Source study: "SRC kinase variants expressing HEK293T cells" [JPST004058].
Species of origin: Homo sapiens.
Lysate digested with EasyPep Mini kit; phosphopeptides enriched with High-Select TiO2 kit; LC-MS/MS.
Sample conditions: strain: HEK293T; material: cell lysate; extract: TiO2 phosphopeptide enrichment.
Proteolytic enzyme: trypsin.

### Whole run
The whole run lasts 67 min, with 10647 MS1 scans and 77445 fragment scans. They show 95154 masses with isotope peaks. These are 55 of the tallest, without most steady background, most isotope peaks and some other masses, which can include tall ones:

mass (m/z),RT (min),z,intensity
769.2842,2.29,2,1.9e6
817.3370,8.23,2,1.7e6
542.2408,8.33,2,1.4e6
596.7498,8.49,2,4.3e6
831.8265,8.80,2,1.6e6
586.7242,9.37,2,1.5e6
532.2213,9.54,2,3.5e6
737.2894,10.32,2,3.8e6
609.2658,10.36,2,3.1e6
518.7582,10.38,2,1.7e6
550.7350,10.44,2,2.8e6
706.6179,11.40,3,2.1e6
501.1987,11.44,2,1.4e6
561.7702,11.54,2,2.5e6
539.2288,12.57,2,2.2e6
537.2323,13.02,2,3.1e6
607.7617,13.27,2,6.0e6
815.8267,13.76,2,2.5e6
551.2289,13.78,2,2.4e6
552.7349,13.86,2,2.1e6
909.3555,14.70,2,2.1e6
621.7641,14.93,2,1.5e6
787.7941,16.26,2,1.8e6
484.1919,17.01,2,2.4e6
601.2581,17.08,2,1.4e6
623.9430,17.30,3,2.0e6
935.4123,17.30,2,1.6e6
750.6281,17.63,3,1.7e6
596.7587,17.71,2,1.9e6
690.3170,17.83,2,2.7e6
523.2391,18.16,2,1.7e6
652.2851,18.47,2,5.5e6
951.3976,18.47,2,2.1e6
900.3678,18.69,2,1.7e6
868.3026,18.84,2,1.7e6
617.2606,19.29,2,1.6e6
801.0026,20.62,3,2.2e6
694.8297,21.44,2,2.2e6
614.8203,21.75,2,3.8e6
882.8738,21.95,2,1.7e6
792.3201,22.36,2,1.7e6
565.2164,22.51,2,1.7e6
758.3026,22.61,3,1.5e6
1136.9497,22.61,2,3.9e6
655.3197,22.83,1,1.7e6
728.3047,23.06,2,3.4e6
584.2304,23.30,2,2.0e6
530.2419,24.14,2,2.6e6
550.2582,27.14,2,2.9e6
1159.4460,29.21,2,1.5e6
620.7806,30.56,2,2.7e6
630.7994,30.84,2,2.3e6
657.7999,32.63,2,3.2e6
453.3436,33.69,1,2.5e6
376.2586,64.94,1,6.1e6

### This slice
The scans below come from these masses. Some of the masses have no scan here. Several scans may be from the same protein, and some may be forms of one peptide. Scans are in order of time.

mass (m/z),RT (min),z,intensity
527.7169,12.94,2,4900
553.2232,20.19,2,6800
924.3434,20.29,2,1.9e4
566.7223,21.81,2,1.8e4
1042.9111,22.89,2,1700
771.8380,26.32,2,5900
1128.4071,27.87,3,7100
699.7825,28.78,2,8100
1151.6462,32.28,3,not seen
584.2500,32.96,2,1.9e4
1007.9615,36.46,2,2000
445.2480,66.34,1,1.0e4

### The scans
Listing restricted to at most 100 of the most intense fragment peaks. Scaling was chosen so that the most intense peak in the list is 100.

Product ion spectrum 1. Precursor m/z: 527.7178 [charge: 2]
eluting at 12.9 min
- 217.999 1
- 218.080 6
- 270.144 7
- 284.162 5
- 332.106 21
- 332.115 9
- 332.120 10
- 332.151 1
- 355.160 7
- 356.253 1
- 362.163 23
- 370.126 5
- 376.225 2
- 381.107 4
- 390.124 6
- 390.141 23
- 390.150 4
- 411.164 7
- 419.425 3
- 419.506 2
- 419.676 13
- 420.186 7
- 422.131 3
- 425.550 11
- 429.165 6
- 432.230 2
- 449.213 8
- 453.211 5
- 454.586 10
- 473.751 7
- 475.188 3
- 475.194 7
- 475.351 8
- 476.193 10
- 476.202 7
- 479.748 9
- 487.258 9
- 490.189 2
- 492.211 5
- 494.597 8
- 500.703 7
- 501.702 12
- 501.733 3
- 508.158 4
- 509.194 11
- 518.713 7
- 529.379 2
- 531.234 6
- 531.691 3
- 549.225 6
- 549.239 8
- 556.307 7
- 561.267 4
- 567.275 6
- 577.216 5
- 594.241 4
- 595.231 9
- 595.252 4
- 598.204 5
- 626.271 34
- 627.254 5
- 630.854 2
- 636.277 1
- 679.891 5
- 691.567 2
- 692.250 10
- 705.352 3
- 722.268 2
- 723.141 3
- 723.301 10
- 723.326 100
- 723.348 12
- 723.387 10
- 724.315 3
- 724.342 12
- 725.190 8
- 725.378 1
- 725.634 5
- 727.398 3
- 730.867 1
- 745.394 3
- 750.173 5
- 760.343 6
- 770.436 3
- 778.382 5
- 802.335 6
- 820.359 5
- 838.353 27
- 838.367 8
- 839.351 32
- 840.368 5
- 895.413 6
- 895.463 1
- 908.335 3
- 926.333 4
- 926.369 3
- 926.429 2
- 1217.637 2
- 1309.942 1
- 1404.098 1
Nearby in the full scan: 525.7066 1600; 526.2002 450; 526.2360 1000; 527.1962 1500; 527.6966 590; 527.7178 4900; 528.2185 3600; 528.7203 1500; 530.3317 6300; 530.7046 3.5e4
What each peak is:
| m/z | ion |
|---|---|
| 390.141 | y2 |
| 626.271 | y4 |
| 723.326 | y5 |
| 362.163 | y5++ |
| 838.353 | y6 |
| 419.676 | y6++ |
| 332.106 | b3 |
| 429.165 | b4 |
| 908.335 | b7 |
| 509.194 | y3-H2O |
| 411.164 | y6-NH3++ |
| 475.194 | y7-H2O++ |
| 518.713 | parent-H2O++ |
| 449.213 | int. DPVH |
| 577.216 | int. PVHY[Phospho] |
Interpretation: SEDPVHY[Phospho]K - almost certain
From: CASP8-associated protein 2 (CASP8AP2, Q9UKL3)

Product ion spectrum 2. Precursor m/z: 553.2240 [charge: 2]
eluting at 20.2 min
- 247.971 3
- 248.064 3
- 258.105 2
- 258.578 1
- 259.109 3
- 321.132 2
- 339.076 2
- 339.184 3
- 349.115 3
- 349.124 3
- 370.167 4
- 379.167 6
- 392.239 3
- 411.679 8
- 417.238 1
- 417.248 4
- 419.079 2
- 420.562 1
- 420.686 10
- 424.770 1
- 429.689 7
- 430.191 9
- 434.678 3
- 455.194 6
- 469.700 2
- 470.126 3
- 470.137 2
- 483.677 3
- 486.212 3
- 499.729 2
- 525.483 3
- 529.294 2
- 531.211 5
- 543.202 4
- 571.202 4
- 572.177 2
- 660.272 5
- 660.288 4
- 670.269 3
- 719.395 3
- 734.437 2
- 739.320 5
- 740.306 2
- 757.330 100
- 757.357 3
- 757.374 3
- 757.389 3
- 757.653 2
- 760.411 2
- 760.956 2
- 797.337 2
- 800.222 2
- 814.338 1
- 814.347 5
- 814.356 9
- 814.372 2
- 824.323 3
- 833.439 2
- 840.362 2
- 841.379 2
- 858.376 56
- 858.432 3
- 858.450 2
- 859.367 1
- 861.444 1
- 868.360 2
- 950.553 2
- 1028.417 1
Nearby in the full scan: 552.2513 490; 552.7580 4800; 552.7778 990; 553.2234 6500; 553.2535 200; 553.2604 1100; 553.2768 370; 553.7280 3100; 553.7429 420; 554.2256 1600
What each peak is:
| m/z | ion |
|---|---|
| 417.248 | y3 |
| 660.272 | y4 |
| 757.330 | y5 |
| 379.167 | y5++ |
| 858.376 | y6 |
| 429.689 | y6++ |
| 349.115 | b3 |
| 739.320 | y5-H2O |
| 740.306 | y5-NH3 |
| 370.167 | y5-H2O++ |
| 840.362 | y6-H2O |
| 420.686 | y6-H2O++ |
| 800.222 | b6-H2O |
Interpretation: SC[Carbamidomethyl]TPY[Phospho]ELR - almost certain
From: DNA damage-binding protein 2 (DDB2, Q92466)

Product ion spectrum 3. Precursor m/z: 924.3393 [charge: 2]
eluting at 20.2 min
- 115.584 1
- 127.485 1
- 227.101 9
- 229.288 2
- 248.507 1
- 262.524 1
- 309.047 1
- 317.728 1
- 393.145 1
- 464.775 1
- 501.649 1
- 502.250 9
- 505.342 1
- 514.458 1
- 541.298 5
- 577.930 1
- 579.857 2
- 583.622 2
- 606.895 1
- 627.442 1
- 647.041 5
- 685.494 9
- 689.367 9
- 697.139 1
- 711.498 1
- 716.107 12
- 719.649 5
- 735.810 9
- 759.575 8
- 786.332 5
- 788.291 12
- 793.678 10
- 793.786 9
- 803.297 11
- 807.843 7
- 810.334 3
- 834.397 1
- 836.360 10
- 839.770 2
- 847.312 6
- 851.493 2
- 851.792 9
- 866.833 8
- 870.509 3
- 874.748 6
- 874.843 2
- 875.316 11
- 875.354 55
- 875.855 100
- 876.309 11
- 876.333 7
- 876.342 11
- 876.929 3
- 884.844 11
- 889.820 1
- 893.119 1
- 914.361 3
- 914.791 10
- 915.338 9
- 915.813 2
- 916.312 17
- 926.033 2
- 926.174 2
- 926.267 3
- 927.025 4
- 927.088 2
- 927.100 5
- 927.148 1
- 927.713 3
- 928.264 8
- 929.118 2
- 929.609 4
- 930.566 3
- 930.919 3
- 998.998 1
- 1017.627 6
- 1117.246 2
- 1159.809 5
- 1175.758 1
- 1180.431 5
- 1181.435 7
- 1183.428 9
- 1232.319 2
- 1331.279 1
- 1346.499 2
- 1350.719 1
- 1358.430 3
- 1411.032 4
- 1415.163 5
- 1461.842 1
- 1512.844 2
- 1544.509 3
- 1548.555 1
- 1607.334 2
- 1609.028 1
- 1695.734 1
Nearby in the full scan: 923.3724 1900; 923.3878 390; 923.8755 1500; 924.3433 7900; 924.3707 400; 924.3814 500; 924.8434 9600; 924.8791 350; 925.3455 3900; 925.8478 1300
What each peak is:
| m/z | ion |
|---|---|
| 502.250 | y4 |
| 1358.430 | y10 |
| 1544.509 | y12 |
| 847.312 | b6 |
| 875.354 | parent-H3PO4++ |
| 915.338 | parent-H2O++ |
| 915.813 | parent-NH3++ |
| 875.855 | parent-H3PO4++ 13C |
Interpretation: RFGEY[Phospho]NSNMS[Phospho]PEEK - about even; alternatively RFGEY[Phospho]NS[Phospho]NMSPEEK - less likely; alternatively RFGEYNS[Phospho]NMS[Phospho]PEEK - less likely
These differ only in where the modification sits.
From: Nucleolar protein 14 (NOP14, P78316)

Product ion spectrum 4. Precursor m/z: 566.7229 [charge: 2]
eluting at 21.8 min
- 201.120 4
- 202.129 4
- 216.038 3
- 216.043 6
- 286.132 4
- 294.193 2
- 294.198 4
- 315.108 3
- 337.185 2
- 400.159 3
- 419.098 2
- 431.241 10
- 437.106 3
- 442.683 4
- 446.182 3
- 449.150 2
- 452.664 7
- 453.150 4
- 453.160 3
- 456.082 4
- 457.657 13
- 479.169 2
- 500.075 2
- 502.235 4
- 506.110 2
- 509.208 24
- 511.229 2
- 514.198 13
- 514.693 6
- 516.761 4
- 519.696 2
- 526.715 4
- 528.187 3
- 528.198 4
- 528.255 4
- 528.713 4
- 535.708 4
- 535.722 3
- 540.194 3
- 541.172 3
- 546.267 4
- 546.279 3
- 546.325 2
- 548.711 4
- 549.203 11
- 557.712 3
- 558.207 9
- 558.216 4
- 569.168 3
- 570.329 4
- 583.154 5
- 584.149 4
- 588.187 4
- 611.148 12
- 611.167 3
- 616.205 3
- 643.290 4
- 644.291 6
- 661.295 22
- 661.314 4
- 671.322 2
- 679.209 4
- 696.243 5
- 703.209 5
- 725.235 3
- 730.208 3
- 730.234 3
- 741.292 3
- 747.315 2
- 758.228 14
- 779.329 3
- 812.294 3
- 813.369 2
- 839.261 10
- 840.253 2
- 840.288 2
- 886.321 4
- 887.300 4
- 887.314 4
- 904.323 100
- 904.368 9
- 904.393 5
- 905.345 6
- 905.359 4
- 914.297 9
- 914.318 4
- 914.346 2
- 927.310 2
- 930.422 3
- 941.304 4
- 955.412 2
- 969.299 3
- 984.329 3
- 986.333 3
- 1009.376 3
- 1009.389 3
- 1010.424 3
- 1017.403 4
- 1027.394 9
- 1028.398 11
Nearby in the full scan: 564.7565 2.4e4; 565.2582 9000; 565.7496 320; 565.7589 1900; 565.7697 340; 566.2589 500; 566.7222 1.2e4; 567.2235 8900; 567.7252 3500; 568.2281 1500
What each peak is:
| m/z | ion |
|---|---|
| 431.241 | y3 |
| 546.267 | y4 |
| 661.295 | y5 |
| 904.323 | y6 |
| 452.664 | y6++ |
| 1017.403 | y7 |
| 509.208 | y7++ |
| 839.261 | b6 |
| 986.333 | b7 |
| 528.255 | y4-H2O |
| 643.290 | y5-H2O |
| 886.321 | y6-H2O |
| 887.300 | y6-NH3 |
| 569.168 | b4-H2O |
| 201.120 | a2 |
| 557.712 | parent-H2O++ |
| 558.207 | parent-NH3++ |
| 400.159 | int. DHF |
| 611.148 | int. Y[Phospho]DDH |
| 216.043 | Y(ph) immonium |
| 558.216 | parent-H2O++ 13C |
Interpretation: DLY[Phospho]DDHFK - almost certain
From: E3 ubiquitin-protein ligase HECTD1 (HECTD1, Q9ULT8)

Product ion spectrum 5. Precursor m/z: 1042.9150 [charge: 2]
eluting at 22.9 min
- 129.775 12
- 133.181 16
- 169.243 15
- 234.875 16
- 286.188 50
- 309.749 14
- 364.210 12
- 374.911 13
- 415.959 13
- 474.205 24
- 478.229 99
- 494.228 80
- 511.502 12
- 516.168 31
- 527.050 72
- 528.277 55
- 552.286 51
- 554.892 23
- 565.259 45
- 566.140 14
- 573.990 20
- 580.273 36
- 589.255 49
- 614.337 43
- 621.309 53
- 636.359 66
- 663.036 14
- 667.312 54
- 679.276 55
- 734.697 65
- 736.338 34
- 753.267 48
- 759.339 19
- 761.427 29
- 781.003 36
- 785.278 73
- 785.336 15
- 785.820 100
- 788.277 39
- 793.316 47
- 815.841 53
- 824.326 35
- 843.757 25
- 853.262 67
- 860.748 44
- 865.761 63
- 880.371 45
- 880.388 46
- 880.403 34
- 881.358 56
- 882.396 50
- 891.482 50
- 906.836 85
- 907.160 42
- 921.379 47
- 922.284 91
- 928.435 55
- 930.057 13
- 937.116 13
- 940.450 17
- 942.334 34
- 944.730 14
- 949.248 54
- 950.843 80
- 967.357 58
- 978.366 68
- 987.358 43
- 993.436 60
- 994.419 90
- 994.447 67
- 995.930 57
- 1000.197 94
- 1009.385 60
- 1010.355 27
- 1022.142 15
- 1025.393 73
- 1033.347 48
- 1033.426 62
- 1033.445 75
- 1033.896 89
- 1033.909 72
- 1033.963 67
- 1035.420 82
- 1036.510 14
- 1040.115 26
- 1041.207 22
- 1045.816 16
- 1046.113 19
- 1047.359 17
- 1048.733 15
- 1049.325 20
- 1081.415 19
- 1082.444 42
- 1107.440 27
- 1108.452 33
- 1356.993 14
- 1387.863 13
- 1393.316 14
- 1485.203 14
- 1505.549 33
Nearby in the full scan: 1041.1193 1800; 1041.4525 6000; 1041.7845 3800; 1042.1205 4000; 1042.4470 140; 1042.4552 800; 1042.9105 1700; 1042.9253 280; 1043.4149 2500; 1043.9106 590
What each peak is:
| m/z | ion |
|---|---|
| 478.229 | y4 |
| 565.259 | y5 |
| 824.326 | y8 |
| 881.358 | y9 |
| 1107.440 | y11 |
| 1505.549 | y15 |
| 753.267 | y15++ |
| 950.843 | y18++ |
| 580.273 | b5 |
| 978.366 | b9 |
| 785.820 | y16-H3PO4++ |
| 942.334 | y18-NH3++ |
| 736.338 | b7-H3PO4 |
| 880.388 | b9-H3PO4 |
| 552.286 | a5 |
| 1033.909 | parent-H2O++ |
| 1108.452 | y11 13C |
Interpretation: LATMYS[Phospho]SGSPEGGSDSSESR - less likely; alternatively LATMYSSGS[Phospho]PEGGSDSSESR - less likely; alternatively LATMYSS[Phospho]GSPEGGSDSSESR - less likely
These differ only in where the modification sits.
From: E3 ubiquitin-protein ligase HECTD1 (HECTD1, Q9ULT8)

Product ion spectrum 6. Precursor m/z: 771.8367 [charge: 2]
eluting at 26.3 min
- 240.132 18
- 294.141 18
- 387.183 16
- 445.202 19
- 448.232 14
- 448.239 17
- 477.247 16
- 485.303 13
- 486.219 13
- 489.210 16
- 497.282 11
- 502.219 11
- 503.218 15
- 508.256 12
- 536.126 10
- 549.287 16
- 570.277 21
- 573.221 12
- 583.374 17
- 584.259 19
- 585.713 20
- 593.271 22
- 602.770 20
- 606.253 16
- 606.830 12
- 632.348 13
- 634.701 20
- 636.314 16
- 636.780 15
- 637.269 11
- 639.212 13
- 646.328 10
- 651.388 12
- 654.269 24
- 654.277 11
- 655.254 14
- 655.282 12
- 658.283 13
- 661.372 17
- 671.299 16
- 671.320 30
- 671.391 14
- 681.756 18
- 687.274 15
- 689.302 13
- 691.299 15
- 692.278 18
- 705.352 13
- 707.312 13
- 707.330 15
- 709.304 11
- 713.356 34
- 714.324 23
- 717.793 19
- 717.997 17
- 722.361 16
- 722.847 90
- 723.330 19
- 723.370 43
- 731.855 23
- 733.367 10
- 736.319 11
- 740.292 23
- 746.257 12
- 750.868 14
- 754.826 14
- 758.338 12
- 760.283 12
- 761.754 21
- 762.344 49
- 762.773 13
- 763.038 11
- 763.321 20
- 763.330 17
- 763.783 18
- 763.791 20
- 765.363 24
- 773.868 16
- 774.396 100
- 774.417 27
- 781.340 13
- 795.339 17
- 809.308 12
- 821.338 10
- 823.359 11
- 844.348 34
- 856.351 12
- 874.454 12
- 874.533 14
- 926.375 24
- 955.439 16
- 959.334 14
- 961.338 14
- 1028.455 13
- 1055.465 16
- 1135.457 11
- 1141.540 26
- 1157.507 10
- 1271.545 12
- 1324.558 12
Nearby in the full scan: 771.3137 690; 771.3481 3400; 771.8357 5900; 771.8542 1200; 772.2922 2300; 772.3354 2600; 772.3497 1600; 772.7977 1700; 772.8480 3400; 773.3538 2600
What each peak is:
| m/z | ion |
|---|---|
| 448.232 | y3 |
| 549.287 | y4 |
| 774.396 | y6 |
| 671.299 | b7-H3PO4 |
| 722.847 | parent-H3PO4++ |
| 763.321 | parent-NH3++ |
Interpretation: GQSTDS[Phospho]LPQTIC[Carbamidomethyl]R - about even; alternatively GQST[Phospho]DSLPQTIC[Carbamidomethyl]R - less likely; alternatively GQS[Phospho]TDSLPQTIC[Carbamidomethyl]R - less likely
These differ only in where the modification sits.
From: FERM domain-containing protein 6 (FRMD6, Q96NE9)

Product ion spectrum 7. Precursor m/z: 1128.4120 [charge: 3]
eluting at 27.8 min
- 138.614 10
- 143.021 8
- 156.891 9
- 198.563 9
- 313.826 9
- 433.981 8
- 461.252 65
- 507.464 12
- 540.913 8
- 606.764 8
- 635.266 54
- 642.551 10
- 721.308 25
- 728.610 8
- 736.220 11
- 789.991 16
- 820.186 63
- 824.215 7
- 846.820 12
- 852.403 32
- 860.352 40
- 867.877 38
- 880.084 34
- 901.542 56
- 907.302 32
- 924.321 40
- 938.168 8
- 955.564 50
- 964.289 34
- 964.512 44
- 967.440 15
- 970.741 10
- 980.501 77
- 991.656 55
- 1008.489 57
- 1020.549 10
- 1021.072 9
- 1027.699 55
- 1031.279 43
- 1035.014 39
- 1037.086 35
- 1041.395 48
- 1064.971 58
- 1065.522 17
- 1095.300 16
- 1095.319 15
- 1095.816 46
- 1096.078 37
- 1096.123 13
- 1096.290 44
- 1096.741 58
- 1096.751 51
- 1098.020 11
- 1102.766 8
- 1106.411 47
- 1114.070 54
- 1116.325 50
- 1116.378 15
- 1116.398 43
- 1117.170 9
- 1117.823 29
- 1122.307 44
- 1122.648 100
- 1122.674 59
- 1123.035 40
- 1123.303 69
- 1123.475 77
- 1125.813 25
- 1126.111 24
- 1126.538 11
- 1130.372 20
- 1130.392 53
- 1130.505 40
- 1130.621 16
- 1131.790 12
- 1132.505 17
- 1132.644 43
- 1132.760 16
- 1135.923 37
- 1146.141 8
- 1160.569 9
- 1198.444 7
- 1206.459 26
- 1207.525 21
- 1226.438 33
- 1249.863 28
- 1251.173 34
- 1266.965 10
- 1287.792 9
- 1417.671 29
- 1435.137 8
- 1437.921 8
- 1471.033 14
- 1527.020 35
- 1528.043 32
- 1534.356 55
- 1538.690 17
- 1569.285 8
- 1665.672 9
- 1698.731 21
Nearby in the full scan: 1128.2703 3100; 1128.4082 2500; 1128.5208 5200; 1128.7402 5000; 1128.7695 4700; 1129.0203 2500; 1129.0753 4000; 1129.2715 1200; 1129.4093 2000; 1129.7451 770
What each peak is: nothing assigned
Interpretation: no peptide assigned

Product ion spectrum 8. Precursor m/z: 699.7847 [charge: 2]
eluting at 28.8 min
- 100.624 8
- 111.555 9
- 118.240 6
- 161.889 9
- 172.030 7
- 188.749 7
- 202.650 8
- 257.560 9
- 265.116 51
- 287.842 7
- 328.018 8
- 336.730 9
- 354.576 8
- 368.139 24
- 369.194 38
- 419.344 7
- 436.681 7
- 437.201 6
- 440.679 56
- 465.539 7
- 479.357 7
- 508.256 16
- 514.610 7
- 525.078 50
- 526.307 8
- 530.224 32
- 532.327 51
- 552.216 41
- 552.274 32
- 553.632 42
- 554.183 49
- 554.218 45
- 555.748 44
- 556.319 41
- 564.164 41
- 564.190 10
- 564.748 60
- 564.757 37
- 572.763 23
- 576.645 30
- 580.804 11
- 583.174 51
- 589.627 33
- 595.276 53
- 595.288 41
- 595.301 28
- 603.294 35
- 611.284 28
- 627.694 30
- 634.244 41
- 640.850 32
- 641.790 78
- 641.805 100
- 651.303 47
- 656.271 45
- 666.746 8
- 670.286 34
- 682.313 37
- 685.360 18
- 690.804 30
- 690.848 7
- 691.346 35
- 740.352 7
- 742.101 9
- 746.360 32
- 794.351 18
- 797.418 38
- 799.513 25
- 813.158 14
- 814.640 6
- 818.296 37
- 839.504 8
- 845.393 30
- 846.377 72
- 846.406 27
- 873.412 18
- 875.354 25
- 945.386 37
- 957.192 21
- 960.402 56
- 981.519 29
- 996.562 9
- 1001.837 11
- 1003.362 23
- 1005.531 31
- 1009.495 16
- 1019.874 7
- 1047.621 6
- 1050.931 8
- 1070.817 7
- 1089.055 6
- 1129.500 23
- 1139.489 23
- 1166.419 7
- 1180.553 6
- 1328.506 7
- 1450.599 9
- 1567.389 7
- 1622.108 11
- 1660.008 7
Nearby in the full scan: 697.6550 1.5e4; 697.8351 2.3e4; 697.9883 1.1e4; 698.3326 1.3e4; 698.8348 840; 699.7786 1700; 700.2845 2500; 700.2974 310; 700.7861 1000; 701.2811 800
What each peak is:
| m/z | ion |
|---|---|
| 508.256 | y4 |
| 595.288 | y5 |
| 682.313 | y6 |
| 845.393 | y7 |
| 960.402 | y8 |
| 554.183 | b5 |
| 564.748 | y10-H3PO4++ |
Interpretation: ATS[Phospho]VDYSSFADR - about even; alternatively AT[Phospho]SVDYSSFADR - about even
These differ only in where the modification sits.
From: Isoform 2 of C2 domain-containing protein 5 (C2CD5, Q86YS7-2)

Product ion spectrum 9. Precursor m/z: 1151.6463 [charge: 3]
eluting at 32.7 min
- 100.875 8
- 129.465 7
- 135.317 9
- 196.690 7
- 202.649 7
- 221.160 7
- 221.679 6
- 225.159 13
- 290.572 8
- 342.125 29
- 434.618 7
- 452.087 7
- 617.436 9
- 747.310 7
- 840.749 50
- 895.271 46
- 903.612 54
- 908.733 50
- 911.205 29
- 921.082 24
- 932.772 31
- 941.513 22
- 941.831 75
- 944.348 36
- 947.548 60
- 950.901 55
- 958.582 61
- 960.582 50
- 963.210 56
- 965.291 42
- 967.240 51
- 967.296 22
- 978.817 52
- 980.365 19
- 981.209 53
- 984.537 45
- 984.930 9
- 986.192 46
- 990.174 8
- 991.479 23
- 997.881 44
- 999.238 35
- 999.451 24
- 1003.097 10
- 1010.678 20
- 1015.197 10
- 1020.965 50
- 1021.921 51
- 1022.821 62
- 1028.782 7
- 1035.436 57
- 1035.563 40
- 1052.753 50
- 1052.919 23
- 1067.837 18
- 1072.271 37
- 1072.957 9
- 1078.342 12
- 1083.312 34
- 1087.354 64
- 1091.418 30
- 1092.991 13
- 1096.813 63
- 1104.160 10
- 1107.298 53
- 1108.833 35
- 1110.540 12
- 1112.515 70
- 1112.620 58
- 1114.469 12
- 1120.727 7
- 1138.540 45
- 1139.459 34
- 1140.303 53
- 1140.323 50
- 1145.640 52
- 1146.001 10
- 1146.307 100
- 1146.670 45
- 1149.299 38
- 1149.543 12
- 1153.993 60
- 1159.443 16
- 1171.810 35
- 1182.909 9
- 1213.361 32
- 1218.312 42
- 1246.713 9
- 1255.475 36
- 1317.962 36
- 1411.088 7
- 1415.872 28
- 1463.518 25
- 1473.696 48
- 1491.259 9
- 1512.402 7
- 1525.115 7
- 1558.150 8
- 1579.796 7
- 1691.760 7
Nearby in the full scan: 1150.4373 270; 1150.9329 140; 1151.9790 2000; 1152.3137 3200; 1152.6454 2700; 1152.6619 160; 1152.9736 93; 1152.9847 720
What each peak is: nothing assigned
Interpretation: unknown

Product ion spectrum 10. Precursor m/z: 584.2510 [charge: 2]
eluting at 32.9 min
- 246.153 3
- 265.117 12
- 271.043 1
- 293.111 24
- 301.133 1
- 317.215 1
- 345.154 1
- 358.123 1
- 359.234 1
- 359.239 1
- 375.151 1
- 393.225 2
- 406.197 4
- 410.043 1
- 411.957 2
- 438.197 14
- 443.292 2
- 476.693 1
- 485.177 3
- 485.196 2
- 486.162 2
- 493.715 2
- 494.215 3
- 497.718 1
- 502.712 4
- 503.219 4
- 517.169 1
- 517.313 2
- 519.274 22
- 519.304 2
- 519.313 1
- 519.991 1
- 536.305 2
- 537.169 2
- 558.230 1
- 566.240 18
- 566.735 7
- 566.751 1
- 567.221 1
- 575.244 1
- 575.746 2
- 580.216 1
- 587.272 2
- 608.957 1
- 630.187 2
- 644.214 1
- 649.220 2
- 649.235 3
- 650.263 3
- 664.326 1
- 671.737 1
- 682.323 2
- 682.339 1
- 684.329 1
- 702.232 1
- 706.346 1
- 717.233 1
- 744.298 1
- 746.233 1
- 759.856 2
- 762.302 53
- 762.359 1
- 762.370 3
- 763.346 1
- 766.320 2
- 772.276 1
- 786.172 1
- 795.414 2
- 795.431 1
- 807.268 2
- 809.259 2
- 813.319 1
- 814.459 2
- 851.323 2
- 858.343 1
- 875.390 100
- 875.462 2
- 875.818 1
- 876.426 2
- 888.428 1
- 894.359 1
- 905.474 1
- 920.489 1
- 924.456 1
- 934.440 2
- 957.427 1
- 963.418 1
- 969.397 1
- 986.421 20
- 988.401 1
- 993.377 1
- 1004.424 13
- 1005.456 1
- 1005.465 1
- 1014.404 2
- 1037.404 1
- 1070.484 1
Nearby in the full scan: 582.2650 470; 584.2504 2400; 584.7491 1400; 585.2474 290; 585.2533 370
What each peak is:
| m/z | ion |
|---|---|
| 246.153 | y2 |
| 359.239 | y3 |
| 519.274 | y4 |
| 762.302 | y5 |
| 875.390 | y6 |
| 438.197 | y6++ |
| 1004.424 | y7 |
| 502.712 | y7++ |
| 293.111 | b2 |
| 406.197 | b3 |
| 649.220 | b4 |
| 809.259 | b5 |
| 993.377 | b7 |
| 858.343 | y6-NH3 |
| 986.421 | y7-H2O |
| 493.715 | y7-H2O++ |
| 265.117 | a2 |
| 575.244 | parent-H2O++ |
| 575.746 | parent-NH3++ |
| 486.162 | int. ELY[Phospho] |
Interpretation: YELY[Phospho]C[Carbamidomethyl]LAR - almost certain
From: Protein KTI12 homolog (KTI12, Q96EK9)

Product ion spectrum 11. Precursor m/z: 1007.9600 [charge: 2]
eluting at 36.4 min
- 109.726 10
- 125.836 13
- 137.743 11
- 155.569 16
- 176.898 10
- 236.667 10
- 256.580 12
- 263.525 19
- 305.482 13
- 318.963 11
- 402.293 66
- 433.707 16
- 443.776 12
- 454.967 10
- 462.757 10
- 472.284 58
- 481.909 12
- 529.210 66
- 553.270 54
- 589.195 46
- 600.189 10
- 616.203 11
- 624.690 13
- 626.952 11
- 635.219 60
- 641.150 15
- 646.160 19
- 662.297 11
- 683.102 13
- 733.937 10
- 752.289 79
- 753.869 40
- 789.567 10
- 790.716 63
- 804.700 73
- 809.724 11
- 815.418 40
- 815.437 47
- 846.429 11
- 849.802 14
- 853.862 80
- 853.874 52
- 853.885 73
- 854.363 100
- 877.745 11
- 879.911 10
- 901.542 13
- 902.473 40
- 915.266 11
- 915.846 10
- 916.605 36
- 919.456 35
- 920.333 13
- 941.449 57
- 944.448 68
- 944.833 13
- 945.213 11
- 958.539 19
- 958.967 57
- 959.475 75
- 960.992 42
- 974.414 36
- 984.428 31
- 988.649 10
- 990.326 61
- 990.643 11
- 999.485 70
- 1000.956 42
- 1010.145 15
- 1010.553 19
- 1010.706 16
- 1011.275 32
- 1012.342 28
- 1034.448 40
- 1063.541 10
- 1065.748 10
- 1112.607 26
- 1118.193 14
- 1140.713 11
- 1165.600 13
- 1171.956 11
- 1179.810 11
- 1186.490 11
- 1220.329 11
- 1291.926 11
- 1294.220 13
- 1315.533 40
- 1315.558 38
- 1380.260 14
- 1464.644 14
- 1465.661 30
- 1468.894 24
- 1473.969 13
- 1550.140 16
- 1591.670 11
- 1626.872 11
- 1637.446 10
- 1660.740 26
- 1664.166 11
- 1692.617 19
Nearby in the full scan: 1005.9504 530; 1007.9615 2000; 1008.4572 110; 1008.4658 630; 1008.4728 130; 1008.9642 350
What each peak is:
| m/z | ion |
|---|---|
| 815.418 | y7 |
| 902.473 | y8 |
| 1112.607 | y10 |
| 472.284 | b4 |
| 1315.533 | b11 |
| 958.967 | parent-H3PO4++ |
| 959.475 | parent-H3PO4++ 13C |
Interpretation: IKTEPS[Phospho]S[Phospho]PLSDPSDIIR - highly likely
From: Zinc finger and BTB domain-containing protein 21 (ZBTB21, Q9ULJ3)

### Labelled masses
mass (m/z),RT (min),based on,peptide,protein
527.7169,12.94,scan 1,SEDPVHY[Phospho]K,CASP8AP2
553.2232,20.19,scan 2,SC[Carbamidomethyl]TPY[Phospho]ELR,DDB2
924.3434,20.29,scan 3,RFGEY[Phospho]NSNMS[Phospho]PEEK (site uncertain),NOP14
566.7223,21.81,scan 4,DLY[Phospho]DDHFK,HECTD1
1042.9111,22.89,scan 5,LATMYS[Phospho]SGSPEGGSDSSESR (site uncertain),HECTD1
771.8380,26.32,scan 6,GQSTDS[Phospho]LPQTIC[Carbamidomethyl]R (site uncertain),FRMD6
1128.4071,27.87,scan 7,unassigned,-
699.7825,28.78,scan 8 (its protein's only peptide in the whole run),ATS[Phospho]VDYSSFADR (site uncertain),C2CD5 (rests on one peptide)
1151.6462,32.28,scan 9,unassigned,-
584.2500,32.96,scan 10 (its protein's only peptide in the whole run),YELY[Phospho]C[Carbamidomethyl]LAR,KTI12 (rests on one peptide)
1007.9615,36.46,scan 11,IKTEPS[Phospho]S[Phospho]PLSDPSDIIR,ZBTB21
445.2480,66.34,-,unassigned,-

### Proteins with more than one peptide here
- Scans 4 and 5: 2 peptides of E3 ubiquitin-protein ligase HECTD1 (HECTD1, Q9ULT8). These scans cover residues 702-721 and 839-846 of its 2610 residues.